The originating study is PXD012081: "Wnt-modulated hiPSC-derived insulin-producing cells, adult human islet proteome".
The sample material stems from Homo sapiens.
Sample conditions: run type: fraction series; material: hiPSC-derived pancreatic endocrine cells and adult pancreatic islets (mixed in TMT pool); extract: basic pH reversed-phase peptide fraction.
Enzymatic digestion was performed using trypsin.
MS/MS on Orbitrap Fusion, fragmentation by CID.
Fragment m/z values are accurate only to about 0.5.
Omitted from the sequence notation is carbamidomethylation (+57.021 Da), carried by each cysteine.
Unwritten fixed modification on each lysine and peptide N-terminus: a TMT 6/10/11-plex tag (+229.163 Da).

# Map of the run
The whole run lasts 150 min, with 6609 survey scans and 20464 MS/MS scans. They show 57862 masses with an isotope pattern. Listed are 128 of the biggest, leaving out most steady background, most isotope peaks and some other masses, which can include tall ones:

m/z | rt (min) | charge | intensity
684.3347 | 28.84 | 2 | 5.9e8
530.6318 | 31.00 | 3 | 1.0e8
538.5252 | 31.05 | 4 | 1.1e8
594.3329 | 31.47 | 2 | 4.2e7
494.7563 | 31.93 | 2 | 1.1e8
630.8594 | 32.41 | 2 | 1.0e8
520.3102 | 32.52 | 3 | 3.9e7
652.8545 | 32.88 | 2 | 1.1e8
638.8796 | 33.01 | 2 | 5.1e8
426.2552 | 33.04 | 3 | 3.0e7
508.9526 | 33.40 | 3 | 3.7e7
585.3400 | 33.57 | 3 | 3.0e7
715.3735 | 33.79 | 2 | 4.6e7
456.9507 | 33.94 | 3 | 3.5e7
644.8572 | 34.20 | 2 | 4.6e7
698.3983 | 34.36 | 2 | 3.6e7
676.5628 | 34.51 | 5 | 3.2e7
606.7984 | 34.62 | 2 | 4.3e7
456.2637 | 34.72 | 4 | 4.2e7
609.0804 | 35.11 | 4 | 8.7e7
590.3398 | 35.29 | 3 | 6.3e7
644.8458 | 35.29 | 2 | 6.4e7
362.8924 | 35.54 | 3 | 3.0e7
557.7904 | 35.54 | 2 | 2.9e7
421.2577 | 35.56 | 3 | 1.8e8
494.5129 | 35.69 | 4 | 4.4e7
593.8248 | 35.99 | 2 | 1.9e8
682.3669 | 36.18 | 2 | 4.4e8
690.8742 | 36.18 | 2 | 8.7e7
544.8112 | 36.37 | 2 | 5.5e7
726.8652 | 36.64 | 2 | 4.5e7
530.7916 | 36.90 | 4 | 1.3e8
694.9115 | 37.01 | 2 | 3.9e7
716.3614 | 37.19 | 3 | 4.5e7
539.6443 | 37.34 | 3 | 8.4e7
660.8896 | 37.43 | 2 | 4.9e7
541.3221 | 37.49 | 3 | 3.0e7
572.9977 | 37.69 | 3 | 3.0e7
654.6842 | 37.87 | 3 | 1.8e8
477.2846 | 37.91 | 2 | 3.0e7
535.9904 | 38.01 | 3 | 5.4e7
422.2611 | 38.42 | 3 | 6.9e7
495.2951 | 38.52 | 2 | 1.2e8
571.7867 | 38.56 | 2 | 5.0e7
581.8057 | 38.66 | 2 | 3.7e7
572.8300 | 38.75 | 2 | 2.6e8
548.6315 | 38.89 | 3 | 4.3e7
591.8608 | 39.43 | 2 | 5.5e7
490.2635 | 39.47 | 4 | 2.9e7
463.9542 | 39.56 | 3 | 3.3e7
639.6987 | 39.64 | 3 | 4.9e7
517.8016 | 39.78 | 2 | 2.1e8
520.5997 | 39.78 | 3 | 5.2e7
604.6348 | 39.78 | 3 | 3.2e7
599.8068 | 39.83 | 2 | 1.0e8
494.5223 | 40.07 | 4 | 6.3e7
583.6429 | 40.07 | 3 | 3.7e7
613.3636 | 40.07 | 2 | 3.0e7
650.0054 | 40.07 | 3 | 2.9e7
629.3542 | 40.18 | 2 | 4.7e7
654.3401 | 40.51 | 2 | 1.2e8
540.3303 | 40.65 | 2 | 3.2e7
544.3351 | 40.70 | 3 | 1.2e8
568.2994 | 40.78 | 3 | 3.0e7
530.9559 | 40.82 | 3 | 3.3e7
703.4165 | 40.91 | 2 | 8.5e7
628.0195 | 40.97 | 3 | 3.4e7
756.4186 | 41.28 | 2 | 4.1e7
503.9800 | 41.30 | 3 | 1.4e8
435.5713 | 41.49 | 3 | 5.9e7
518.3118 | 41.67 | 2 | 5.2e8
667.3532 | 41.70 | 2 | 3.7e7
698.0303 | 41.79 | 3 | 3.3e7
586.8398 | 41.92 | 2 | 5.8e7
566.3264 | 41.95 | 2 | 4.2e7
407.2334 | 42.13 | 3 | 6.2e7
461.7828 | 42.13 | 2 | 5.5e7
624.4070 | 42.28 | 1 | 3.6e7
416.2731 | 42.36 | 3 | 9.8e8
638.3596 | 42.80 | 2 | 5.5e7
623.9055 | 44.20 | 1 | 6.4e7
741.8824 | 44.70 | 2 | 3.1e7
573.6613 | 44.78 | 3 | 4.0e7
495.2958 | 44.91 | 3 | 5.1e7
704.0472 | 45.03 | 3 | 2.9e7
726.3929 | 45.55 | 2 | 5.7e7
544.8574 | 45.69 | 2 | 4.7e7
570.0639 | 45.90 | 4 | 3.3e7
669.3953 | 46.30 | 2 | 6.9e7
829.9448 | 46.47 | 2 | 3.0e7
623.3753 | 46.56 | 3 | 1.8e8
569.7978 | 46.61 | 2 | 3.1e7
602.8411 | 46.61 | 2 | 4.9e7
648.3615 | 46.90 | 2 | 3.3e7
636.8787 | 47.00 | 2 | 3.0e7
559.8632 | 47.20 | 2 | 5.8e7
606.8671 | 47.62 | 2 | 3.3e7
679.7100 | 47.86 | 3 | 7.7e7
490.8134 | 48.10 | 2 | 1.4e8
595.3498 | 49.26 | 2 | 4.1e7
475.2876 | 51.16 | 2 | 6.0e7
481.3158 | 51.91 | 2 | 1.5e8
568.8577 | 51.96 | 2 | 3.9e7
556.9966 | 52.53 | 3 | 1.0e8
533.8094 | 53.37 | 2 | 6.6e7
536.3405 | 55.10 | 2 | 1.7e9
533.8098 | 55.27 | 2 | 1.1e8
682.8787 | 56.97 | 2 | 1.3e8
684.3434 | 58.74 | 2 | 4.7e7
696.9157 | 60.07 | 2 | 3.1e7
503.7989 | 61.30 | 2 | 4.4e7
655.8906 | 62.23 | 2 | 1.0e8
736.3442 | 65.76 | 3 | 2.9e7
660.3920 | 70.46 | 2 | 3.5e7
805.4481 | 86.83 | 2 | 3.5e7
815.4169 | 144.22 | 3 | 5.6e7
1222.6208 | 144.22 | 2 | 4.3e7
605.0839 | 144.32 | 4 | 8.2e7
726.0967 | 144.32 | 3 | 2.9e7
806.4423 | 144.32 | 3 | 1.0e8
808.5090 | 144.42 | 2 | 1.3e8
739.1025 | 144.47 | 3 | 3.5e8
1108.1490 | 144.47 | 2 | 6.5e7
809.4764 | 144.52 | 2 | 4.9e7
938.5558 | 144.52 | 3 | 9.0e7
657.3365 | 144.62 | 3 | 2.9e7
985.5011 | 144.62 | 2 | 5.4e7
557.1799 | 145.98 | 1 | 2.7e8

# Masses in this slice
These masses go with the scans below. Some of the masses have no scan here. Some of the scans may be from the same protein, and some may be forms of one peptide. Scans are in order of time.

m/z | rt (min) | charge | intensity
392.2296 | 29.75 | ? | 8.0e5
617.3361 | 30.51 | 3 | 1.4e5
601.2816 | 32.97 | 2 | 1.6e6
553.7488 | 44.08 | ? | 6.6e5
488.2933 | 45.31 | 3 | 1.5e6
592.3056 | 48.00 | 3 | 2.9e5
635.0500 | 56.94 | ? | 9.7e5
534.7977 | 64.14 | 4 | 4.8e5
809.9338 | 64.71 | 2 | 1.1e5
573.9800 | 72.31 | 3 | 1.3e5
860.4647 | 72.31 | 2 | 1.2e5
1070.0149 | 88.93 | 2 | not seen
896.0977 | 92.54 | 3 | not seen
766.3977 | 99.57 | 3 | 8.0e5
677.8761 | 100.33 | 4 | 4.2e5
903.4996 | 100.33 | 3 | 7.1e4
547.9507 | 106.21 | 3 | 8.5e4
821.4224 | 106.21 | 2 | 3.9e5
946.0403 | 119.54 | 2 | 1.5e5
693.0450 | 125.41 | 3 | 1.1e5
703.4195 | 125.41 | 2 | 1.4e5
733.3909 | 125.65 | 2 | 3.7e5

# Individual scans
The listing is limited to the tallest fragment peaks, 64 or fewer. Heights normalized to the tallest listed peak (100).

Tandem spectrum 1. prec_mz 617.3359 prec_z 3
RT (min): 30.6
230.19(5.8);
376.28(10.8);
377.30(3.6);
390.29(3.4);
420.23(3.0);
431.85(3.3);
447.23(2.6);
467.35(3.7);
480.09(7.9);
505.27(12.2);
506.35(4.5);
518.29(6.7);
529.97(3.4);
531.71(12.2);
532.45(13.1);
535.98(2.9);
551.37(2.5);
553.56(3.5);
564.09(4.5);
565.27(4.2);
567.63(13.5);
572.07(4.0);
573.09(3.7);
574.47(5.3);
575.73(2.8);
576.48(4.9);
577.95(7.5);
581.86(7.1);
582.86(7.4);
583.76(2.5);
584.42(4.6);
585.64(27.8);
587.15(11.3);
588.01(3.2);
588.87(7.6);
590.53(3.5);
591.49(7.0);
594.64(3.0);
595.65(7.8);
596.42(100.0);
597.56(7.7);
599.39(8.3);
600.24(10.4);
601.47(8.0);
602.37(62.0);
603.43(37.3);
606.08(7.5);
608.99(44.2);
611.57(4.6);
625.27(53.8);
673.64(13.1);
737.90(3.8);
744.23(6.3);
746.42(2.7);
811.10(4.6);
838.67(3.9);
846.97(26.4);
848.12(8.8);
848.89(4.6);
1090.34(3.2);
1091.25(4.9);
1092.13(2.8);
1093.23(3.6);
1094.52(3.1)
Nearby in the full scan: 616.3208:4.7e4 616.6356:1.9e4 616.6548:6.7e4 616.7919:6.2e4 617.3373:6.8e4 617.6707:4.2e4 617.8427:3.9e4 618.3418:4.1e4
Suggested sequence: CDKAEADPEK, probability 99%
Protein: Translation initiation factor IF-2, mitochondrial (MTIF2, P46199)
Fragment matches:
376.28 y1 +K
602.37 y3 +PE
390.29 b1 +C
531.71 b5^2
567.63 b6^2 +A
625.27 b7^2 +D
737.90 b9^2 +PE
584.42 y3-18
505.27 y2 or b2
673.64 y8^2 or b8^2
377.30 y1+i

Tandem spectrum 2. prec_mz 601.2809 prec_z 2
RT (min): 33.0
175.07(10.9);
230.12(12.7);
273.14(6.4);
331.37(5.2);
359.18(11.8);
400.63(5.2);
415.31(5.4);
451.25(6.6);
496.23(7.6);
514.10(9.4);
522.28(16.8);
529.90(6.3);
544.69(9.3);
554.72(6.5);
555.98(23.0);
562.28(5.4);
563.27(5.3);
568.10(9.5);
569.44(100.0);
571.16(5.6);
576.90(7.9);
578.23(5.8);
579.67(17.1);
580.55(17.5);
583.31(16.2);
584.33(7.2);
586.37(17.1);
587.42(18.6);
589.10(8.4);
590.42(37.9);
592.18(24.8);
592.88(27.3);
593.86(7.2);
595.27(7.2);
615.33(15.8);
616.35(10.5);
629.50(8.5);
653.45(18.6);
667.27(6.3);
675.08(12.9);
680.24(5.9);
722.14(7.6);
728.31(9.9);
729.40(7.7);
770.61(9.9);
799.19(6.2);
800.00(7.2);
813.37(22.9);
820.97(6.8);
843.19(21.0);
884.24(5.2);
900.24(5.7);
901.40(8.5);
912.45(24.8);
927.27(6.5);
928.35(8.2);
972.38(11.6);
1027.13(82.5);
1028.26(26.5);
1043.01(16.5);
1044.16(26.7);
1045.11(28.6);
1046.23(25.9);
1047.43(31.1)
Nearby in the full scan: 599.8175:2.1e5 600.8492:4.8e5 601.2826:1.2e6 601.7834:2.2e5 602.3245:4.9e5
Suggested sequence: EYMCVDR, probability 99%
Protein: Ribosome assembly protein METTL17, mitochondrial (METTL17, Q9H7H0)
Fragment matches:
175.07 y1 +R
680.24 y5
843.19 y6 +Y
359.18 b1 +E
522.28 b2 +Y
653.45 b3 +M
813.37 b4 +C
912.45 b5 +V
1027.13 b6 +D
273.14 y2-17
331.37 a1
592.18 p-18^2
1028.26 b6+i

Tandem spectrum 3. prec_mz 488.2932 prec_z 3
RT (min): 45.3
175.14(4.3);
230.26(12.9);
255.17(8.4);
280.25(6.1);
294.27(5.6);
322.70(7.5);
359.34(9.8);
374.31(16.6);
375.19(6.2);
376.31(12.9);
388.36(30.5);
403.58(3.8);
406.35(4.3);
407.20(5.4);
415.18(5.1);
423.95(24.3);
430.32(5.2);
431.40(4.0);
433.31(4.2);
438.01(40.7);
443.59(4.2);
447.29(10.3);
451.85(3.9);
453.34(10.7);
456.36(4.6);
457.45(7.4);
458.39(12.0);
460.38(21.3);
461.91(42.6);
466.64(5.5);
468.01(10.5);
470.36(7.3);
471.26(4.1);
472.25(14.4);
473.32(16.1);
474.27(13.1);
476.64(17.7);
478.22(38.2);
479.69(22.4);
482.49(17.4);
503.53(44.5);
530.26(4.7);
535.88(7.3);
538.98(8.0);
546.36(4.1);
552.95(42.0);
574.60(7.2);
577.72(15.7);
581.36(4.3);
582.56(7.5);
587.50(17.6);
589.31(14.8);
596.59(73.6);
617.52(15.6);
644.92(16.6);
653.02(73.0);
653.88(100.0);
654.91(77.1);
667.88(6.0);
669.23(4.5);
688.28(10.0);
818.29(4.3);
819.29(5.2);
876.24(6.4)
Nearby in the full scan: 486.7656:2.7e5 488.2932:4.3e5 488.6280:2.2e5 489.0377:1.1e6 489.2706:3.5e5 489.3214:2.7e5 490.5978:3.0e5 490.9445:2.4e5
Suggested sequence: KGMVMVSPR, probability 99%
Protein: GTP-binding protein 1 (GTPBP1, O00178)
Fragment matches:
175.14 y1 +R
359.34 y3 +SP
458.39 y4 +V
589.31 y5 +M
688.28 y6 +V
587.50 b1 +K
294.27 b1^2
388.36 b3^2 +GM
438.01 b4^2 +V
503.53 b5^2 +M
552.95 b6^2 +V
596.59 b7^2 +S
644.92 b8^2 +P
255.17 y2-17
482.49 p-18^3

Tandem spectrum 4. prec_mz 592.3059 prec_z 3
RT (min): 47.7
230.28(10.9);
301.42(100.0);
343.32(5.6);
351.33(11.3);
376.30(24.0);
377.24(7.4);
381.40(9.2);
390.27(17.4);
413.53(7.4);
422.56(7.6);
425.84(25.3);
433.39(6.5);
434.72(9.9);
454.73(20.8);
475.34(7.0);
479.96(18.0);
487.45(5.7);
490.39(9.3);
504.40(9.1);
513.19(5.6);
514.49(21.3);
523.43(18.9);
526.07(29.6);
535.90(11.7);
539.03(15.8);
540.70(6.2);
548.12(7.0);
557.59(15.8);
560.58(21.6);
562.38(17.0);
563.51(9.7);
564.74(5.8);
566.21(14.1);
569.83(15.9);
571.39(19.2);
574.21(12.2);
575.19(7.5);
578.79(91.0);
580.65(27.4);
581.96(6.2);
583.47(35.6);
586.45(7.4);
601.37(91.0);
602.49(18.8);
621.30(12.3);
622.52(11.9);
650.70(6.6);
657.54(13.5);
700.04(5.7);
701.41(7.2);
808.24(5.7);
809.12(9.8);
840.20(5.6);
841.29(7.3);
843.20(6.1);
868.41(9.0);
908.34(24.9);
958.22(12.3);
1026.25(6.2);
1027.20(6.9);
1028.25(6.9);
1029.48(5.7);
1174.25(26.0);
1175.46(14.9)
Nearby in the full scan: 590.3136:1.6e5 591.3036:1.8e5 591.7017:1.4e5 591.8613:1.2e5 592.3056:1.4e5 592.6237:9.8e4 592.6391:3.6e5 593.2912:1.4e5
Suggested sequence: APDGSWDSEPQK, probability 99%
Protein: Rho guanine nucleotide exchange factor 10 (ARHGEF10, O15013)
Fragment matches:
376.30 y1 +K
504.40 y2 +Q
601.37 y3 +P
513.19 b3 +APD
657.54 b5 +GS
422.56 b6^2 +W
479.96 b7^2 +D
523.43 b8^2 +S
487.45 y2-17
583.47 y3-18
514.49 b8-18^2
578.79 b9-18^2
301.42 y3^2 or b1
586.45 p-18^3
377.24 y1+i
602.49 y3+i

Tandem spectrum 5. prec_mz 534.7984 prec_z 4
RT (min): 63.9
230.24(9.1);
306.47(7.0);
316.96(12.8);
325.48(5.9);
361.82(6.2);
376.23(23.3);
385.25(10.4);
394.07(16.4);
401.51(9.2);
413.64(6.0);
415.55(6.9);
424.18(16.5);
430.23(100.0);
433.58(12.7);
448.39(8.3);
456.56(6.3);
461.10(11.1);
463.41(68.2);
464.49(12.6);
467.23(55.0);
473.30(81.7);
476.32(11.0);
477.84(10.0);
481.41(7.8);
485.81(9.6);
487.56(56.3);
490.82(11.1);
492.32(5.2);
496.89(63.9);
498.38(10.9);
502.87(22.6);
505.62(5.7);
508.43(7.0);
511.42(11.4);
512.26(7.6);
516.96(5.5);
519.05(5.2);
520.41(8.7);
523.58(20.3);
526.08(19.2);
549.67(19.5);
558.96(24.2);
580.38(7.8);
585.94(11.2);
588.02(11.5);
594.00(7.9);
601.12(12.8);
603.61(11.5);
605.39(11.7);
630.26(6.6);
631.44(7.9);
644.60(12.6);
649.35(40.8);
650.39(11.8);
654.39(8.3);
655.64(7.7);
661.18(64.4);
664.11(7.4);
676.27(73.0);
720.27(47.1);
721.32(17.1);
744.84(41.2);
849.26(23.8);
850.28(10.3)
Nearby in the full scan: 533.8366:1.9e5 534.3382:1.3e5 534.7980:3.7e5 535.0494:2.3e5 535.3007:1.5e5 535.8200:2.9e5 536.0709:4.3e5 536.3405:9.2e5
Suggested sequence: VFEDESGKHWSK, probability 99%
Protein: D-aminoacyl-tRNA deacylase 1 (DTD1, Q8TEA8)
Fragment matches:
376.23 y1 +K
463.41 y2 +S
649.35 y3 +W
601.12 y6^2 +GKH
644.60 y7^2 +S
430.23 y7^3
473.30 y8^3 +E
511.42 y9^3 +D
603.61 y11^3 +FE
476.32 b2 +VF
605.39 b3 +E
720.27 b4 +D
849.26 b5 +E
676.27 b8^2 +SGK
744.84 b9^2 +H
631.44 y3-18
496.89 b9^3 or b7^2
464.49 y2+i
650.39 y3+i
721.32 b4+i
850.28 b5+i

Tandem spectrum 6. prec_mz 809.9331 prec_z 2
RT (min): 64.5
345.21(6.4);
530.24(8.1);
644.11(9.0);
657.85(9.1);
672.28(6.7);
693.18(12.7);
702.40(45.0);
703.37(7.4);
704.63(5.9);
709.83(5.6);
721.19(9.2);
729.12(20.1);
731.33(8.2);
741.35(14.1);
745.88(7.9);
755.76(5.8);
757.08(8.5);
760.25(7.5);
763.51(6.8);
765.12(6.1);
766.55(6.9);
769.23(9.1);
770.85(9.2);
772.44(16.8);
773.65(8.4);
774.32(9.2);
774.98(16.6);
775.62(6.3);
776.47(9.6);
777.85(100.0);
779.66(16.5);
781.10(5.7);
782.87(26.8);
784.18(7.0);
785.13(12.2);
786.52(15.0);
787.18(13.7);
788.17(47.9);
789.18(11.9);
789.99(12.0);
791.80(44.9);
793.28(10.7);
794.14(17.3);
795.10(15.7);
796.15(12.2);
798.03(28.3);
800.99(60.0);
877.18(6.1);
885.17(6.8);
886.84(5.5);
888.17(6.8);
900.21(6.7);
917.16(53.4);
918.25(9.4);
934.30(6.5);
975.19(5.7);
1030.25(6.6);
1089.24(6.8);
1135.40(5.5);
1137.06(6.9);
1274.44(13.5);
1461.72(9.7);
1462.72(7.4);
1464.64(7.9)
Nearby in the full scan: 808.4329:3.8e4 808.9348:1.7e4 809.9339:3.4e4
Suggested sequence: DGQNSADISITLR, probability 99%
Protein: Structural maintenance of chromosomes protein 6 (SMC6, Q96SB8)
Fragment matches:
702.40 y6
888.17 y8 +AD
975.19 y9 +S
1274.44 y12 +GQN
345.21 b1 +D
530.24 b3 +GQ
644.11 b4 +N
731.33 b5 +S
917.16 b7 +AD
1030.25 b8 +I
784.18 b6-18
785.13 b6-17
900.21 b7-17
800.99 p-18^2
703.37 y6+i
918.25 b7+i

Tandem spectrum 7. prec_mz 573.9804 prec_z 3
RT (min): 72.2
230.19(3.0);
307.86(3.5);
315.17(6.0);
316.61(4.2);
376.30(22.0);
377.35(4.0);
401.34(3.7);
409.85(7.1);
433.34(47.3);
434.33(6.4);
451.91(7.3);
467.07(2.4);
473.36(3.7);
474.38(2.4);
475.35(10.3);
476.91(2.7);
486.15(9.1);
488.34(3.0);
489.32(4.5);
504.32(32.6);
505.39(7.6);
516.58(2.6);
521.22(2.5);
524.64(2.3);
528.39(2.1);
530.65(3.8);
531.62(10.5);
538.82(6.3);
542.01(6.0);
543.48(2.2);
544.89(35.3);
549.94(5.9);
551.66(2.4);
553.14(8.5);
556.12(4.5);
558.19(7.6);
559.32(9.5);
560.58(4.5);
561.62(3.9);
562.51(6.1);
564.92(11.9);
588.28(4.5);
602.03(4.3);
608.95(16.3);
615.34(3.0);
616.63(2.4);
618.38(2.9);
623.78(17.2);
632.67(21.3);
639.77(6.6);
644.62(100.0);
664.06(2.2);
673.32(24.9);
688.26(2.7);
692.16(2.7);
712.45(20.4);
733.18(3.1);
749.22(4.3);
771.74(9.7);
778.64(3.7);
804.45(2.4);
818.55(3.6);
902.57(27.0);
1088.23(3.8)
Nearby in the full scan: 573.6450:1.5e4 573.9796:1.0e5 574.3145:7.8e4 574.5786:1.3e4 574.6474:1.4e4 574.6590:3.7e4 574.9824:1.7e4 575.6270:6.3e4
Suggested sequence: QVADQMWQAGK, probability 99%
Protein: Protein YIPF3 (YIPF3, Q9GZM5)
Fragment matches:
376.30 y1 +K
433.34 y2 +G
504.32 y3 +A
818.55 y5 +WQ
409.85 y5^2
475.35 y6^2 +M
528.39 b3 +QVA
902.57 b6 +DQM
451.91 b6^2
544.89 b7^2 +W
608.95 b8^2 +Q
644.62 b9^2 +A
623.78 y9-18^2 or y9-17^2
632.67 y9^2 or y4
434.33 y2+i
505.39 y3+i

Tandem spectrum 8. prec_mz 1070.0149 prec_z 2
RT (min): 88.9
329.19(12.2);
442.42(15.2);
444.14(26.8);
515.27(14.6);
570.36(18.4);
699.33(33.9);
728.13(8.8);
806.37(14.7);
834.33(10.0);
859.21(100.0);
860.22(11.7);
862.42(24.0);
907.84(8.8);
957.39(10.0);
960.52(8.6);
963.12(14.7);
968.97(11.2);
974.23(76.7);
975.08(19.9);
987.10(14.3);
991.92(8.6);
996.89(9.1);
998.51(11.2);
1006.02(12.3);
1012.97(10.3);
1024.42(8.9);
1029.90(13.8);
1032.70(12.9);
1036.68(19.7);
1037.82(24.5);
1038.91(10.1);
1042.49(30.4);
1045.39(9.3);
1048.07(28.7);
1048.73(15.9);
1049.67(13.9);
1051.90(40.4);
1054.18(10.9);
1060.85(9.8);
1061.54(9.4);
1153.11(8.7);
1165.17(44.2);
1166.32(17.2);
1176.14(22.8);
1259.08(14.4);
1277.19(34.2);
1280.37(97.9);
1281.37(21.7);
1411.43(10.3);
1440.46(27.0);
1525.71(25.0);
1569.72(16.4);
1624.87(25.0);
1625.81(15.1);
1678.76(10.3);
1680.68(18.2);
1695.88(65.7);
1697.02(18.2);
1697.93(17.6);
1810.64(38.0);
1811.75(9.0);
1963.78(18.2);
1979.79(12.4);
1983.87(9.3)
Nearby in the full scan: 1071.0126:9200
Suggested sequence: VLQEYTSDDMNVAPGDR, probability 99%
Protein: Brefeldin A-inhibited guanine nucleotide-exchange protein 2 (ARFGEF2, Q9Y6D5)
Fragment matches:
444.14 y4
515.27 y5 +A
728.13 y7 +NV
859.21 y8 +M
974.23 y9 +D
1176.14 y11 +SD
1277.19 y12 +T
1440.46 y13 +Y
1569.72 y14 +E
1810.64 y16 +LQ
329.19 b1 +V
442.42 b2 +L
570.36 b3 +Q
699.33 b4 +E
862.42 b5 +Y
1165.17 b8 +TSD
1280.37 b9 +D
1411.43 b10 +M
1525.71 b11 +N
1624.87 b12 +V
1695.88 b13 +A
1678.76 b13-17
834.33 a5
1060.85 p-18^2
860.22 y8+i
975.08 y9+i
1166.32 b8+i
1281.37 b9+i
1625.81 b12+i
1697.02 b13+i
1811.75 y16+i

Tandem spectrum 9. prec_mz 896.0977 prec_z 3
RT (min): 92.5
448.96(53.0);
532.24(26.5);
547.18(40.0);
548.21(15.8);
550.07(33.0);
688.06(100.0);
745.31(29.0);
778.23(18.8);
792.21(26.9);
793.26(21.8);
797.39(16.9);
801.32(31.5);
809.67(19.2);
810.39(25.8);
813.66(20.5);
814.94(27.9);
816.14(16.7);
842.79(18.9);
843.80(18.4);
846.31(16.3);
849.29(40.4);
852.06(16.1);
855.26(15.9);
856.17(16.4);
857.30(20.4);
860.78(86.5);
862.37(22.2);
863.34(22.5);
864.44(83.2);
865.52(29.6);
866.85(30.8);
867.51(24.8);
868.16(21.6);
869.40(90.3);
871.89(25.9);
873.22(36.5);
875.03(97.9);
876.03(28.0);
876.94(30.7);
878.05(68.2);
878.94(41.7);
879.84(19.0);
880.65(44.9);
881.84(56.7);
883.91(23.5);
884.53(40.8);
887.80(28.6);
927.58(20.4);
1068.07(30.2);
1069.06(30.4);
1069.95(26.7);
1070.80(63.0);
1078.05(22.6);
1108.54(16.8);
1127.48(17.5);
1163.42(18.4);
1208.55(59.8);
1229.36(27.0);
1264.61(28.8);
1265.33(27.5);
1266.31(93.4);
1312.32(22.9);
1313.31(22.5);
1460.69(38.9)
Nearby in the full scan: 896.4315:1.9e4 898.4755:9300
Suggested sequence: MADTSSMDEDFESDYKK, probability 99%
Protein: Ubiquitin carboxyl-terminal hydrolase 32 (USP32, Q8NFA0)
Fragment matches:
448.96 y3^2 +YKK
550.07 y5^2 +SD
688.06 y7^2 +FE
745.31 y8^2 +D
810.39 y9^2 +E
867.51 y10^2 +D
1070.80 y14^2
1163.42 y16^2 +AD
547.18 b3 +MAD
548.21 b3+i

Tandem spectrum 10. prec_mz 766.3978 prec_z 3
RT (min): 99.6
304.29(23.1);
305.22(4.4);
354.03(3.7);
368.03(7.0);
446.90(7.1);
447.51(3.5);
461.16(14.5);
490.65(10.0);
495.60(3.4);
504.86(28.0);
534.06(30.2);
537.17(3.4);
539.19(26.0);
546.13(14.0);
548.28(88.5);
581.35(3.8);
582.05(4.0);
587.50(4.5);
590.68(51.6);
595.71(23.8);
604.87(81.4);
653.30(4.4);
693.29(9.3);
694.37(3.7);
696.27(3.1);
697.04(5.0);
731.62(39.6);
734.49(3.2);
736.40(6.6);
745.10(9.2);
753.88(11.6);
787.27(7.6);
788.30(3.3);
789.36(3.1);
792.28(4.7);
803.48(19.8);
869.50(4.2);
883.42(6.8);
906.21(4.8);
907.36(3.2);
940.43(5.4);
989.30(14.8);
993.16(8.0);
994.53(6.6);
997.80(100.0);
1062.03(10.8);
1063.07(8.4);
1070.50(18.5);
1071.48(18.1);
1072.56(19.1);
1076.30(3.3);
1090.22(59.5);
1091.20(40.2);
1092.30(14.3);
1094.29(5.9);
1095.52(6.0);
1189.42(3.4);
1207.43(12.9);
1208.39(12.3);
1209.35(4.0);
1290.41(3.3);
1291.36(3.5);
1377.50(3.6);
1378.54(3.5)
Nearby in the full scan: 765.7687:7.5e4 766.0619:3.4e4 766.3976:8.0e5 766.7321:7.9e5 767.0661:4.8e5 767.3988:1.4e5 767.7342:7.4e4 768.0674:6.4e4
Suggested sequence: KFWSSLPSNVCNDER, probability 99%
Protein: Glypican-4 (GPC4, O75487)
Fragment matches:
693.29 y5
792.28 y6 +V
906.21 y7 +N
993.16 y8 +S
1090.22 y9 +P
546.13 y9^2
1290.41 y11 +SL
1377.50 y12 +S
734.49 b2 +KF
461.16 b3^2 +W
1094.29 b5 +SS
548.28 b5^2
1207.43 b6 +L
696.27 b8^2 +PS
753.88 b9^2 +N
997.80 b13^2
1062.03 b14^2 +E
989.30 b4-18 or b13-17^2
694.37 y5+i
907.36 y7+i
1091.20 y9+i
1208.39 b6+i
1378.54 y12+i

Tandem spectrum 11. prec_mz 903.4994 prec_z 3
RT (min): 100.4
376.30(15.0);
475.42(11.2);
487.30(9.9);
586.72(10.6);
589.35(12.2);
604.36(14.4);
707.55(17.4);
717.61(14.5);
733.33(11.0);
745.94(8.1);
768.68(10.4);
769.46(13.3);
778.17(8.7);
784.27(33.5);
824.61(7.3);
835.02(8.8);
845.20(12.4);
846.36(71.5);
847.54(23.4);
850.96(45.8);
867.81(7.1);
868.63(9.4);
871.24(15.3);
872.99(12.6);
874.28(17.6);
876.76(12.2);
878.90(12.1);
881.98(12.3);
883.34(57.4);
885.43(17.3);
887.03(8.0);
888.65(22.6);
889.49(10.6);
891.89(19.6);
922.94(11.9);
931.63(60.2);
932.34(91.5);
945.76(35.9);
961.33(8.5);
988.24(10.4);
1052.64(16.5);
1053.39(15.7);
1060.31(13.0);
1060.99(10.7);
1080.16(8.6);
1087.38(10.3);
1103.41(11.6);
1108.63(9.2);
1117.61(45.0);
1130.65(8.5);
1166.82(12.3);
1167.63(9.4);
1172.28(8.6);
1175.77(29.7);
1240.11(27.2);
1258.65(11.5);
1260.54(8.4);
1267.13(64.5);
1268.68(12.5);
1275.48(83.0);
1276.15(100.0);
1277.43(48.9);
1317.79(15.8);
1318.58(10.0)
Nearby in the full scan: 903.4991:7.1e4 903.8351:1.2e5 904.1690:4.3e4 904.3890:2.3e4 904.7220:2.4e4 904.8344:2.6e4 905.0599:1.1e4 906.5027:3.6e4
Suggested sequence: ETEGLRQEMSKDLEEVK, probability 99%
Protein: Apolipoprotein A-I (APOA1, P02647)
Fragment matches:
376.30 y1 +K
475.42 y2 +V
604.36 y3 +E
733.33 y4 +E
846.36 y5 +L
1060.99 y14^2
707.55 y14^3
1175.77 y16^2 +TE
784.27 y16^3
589.35 b3 +ETE
586.72 b8^2
932.34 b12^2
1117.61 b15^2 +LEE
824.61 y10-18^2
1108.63 b15-18^2
847.54 y5+i

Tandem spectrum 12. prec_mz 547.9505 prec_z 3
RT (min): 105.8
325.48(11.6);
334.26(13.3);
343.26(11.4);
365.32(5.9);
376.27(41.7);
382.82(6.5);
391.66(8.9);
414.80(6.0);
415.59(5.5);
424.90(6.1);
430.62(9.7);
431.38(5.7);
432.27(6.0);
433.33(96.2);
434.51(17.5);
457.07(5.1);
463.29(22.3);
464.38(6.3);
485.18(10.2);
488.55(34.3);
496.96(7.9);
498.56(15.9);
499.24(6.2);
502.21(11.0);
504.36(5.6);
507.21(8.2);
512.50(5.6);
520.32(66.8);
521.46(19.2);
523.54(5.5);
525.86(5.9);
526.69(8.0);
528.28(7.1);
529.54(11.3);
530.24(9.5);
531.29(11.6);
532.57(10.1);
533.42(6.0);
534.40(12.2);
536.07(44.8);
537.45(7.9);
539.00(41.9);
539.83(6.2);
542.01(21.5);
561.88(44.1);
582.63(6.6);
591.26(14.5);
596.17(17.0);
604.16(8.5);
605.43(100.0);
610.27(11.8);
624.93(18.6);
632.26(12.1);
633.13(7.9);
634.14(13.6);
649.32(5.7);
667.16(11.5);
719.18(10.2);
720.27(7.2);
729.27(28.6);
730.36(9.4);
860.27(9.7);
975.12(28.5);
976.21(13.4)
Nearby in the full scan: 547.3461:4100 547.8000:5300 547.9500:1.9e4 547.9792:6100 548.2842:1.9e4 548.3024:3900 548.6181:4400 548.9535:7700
Suggested sequence: LPCEMDFSGK, probability 99%
Protein: Glycine dehydrogenase (decarboxylating), mitochondrial (GLDC, P23378)
Fragment matches:
376.27 y1 +K
433.33 y2 +G
520.32 y3 +S
334.26 y4^2 +F
391.66 y5^2 +D
343.26 b1 +L
729.27 b4 +PCE
430.62 b5^2 +M
488.55 b6^2 +D
561.88 b7^2 +F
605.43 b8^2 +S
649.32 y4-18
624.93 b9-18^2
542.01 p-18^3
434.51 y2+i
521.46 y3+i
730.36 b4+i

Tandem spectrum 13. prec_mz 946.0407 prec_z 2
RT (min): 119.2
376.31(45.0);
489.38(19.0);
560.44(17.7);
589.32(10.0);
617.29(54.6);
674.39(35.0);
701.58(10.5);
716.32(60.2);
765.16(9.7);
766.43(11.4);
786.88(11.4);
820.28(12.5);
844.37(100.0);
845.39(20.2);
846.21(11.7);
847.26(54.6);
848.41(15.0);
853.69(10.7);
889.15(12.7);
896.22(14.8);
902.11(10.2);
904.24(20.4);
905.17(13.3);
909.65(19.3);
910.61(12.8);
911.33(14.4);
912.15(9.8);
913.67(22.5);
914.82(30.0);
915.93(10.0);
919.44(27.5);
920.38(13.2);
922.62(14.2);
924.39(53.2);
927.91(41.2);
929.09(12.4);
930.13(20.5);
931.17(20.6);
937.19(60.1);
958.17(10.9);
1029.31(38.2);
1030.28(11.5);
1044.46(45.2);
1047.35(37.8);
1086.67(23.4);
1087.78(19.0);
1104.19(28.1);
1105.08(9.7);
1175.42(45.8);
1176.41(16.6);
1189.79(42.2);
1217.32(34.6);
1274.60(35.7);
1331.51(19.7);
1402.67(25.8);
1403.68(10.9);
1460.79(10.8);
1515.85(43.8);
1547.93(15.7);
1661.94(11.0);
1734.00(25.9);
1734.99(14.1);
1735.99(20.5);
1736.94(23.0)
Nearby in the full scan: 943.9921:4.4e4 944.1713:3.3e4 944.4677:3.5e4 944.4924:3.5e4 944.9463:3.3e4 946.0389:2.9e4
Suggested sequence: NSGEVMTVGINAIK, probability 99%
Protein: Protein SDA1 homolog (SDAD1, Q9NVU7)
Fragment matches:
376.31 y1 +K
489.38 y2 +I
560.44 y3 +A
674.39 y4 +N
844.37 y6 +GI
1044.46 y8 +TV
1175.42 y9 +M
1274.60 y10 +V
1460.79 y12 +GE
1547.93 y13 +S
617.29 b4
716.32 b5 +V
847.26 b6 +M
1047.35 b8 +TV
1217.32 b10 +GI
1331.51 b11 +N
1402.67 b12 +A
1515.85 b13 +I
931.17 b7-17
1029.31 b8-18
937.19 p-18^2
845.39 y6+i
848.41 b6+i
1030.28 b8-18+i
1176.41 y9+i

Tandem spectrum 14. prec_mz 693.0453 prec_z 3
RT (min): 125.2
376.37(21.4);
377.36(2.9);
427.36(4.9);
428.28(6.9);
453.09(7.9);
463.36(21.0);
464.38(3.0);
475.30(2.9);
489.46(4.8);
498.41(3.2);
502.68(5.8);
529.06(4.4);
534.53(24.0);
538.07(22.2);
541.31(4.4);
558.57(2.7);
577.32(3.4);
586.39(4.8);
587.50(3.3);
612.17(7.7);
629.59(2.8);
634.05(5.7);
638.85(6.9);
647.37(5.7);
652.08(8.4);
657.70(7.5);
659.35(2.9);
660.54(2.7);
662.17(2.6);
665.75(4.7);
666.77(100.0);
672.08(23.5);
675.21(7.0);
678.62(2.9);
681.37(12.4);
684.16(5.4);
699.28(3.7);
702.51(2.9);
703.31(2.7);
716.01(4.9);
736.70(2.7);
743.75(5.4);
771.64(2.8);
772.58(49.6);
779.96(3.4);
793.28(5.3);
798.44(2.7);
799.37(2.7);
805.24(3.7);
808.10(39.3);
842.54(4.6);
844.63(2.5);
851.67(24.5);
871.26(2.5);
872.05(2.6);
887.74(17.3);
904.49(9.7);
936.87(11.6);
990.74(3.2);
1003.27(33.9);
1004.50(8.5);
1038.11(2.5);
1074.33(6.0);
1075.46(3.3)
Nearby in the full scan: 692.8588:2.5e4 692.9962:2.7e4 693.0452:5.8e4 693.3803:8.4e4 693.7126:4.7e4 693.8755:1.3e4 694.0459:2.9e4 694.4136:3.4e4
Suggested sequence: ESNNMVVPAMQLASK, probability 99%
Protein: MAU2 chromatid cohesion factor homolog (MAU2, Q9Y6X3)
Fragment matches:
376.37 y1 +K
463.36 y2 +S
534.53 y3 +A
647.37 y4 +L
489.46 y7^2 +AMQ
538.07 y8^2 +P
702.51 y11^2 +MVV
904.49 b6
1003.27 b7 +V
652.08 b10^2 +PAM
772.58 b12^2 +QL
808.10 b13^2 +A
851.67 b14^2 +S
428.28 b2-18
377.36 y1+i
464.38 y2+i

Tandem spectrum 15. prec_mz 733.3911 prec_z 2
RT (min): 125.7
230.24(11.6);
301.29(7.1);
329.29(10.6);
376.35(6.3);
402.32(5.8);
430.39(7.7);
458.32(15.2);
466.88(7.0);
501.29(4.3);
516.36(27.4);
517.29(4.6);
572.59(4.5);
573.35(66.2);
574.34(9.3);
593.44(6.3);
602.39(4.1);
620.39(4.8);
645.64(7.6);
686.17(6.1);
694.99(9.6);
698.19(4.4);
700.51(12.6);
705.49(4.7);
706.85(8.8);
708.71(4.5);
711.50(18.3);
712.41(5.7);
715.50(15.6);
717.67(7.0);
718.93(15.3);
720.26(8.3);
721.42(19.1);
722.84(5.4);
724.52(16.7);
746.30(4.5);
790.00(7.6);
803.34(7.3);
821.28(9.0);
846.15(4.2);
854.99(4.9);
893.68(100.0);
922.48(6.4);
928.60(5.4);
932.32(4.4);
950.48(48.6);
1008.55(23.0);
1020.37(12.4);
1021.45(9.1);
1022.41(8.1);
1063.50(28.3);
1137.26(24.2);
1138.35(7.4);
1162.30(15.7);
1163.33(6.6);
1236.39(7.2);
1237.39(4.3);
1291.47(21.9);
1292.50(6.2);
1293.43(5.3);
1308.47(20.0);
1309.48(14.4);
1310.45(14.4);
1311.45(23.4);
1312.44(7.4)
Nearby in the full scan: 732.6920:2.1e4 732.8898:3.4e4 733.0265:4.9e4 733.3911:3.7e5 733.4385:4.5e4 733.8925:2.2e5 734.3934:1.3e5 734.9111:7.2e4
Suggested sequence: VEDFTELVER, probability 99%
Protein: Glycine dehydrogenase (decarboxylating), mitochondrial (GLDC, P23378)
Fragment matches:
516.36 y4
746.30 y6 +TE
893.68 y7 +F
1008.55 y8 +D
329.29 b1 +V
458.32 b2 +E
573.35 b3 +D
720.26 b4 +F
950.48 b6 +TE
1063.50 b7 +L
301.29 a1
430.39 a2
922.48 a6
724.52 p-18^2
517.29 y4+i
574.34 b3+i

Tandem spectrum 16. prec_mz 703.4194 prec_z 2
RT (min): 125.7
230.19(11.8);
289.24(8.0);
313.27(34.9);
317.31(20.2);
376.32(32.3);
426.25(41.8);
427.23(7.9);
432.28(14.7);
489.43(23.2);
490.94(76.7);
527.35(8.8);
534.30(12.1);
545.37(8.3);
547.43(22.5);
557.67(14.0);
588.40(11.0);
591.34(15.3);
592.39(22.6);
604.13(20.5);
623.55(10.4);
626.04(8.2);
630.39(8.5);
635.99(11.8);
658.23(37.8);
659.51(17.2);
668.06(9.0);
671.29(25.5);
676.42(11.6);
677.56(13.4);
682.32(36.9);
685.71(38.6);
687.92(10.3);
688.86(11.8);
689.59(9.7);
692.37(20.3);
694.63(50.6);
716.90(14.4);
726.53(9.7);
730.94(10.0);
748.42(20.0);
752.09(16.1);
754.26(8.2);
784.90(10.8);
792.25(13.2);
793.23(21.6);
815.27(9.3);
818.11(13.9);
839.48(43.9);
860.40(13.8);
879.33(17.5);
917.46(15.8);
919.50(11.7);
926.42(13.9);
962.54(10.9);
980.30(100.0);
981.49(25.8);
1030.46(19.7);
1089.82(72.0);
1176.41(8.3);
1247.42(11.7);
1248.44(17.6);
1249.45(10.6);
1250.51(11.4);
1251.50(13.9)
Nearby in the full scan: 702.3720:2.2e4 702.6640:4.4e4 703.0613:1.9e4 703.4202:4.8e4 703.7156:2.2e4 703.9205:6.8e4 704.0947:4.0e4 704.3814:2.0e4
Suggested sequence: SPLMCVLK, probability 99%
Protein: Sphingomyelin phosphodiesterase 2 (SMPD2, O60906)
Fragment matches:
376.32 y1 +K
489.43 y2 +L
588.40 y3 +V
748.42 y4 +C
879.33 y5 +M
1089.82 y7 +PL
545.37 y7^2
317.31 b1 +S
527.35 b3 +PL
658.23 b4 +M
917.46 b6 +CV
1030.46 b7 +L
289.24 a1
694.63 p-18^2

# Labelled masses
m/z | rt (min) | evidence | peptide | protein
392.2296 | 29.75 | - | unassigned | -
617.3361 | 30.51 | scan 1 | CDKAEADPEK | MTIF2
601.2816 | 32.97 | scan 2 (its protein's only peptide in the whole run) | EYMCVDR | METTL17 (rests on one peptide)
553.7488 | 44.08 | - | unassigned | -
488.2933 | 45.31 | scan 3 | KGMVMVSPR | GTPBP1
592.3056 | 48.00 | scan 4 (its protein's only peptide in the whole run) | APDGSWDSEPQK | ARHGEF10 (rests on one peptide)
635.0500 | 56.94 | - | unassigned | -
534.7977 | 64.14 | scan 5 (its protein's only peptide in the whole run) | VFEDESGKHWSK | DTD1 (rests on one peptide)
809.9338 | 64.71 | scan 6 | DGQNSADISITLR | SMC6
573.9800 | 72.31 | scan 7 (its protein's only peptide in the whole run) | QVADQMWQAGK | YIPF3 (rests on one peptide)
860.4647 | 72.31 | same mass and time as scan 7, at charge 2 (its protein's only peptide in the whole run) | QVADQMWQAGK | YIPF3 (rests on one peptide)
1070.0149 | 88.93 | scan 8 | VLQEYTSDDMNVAPGDR | ARFGEF2
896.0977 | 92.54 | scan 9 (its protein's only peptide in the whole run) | MADTSSMDEDFESDYKK | USP32 (rests on one peptide)
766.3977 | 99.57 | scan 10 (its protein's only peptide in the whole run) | KFWSSLPSNVCNDER | GPC4 (rests on one peptide)
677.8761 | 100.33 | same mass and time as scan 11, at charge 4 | ETEGLRQEMSKDLEEVK | APOA1
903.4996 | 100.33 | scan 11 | ETEGLRQEMSKDLEEVK | APOA1
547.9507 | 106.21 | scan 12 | LPCEMDFSGK | GLDC
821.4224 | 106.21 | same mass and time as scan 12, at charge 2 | LPCEMDFSGK | GLDC
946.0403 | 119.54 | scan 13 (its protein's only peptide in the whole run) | NSGEVMTVGINAIK | SDAD1 (rests on one peptide)
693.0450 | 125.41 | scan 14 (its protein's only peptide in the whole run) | ESNNMVVPAMQLASK | MAU2 (rests on one peptide)
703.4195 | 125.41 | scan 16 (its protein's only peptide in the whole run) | SPLMCVLK | SMPD2 (rests on one peptide)
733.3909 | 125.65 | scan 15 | VEDFTELVER | GLDC

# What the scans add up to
- Scans 12 and 15: 2 peptides of Glycine dehydrogenase (decarboxylating), mitochondrial (GLDC, P23378). These scans cover residues 248-257 and 273-282 of its 1020 residues.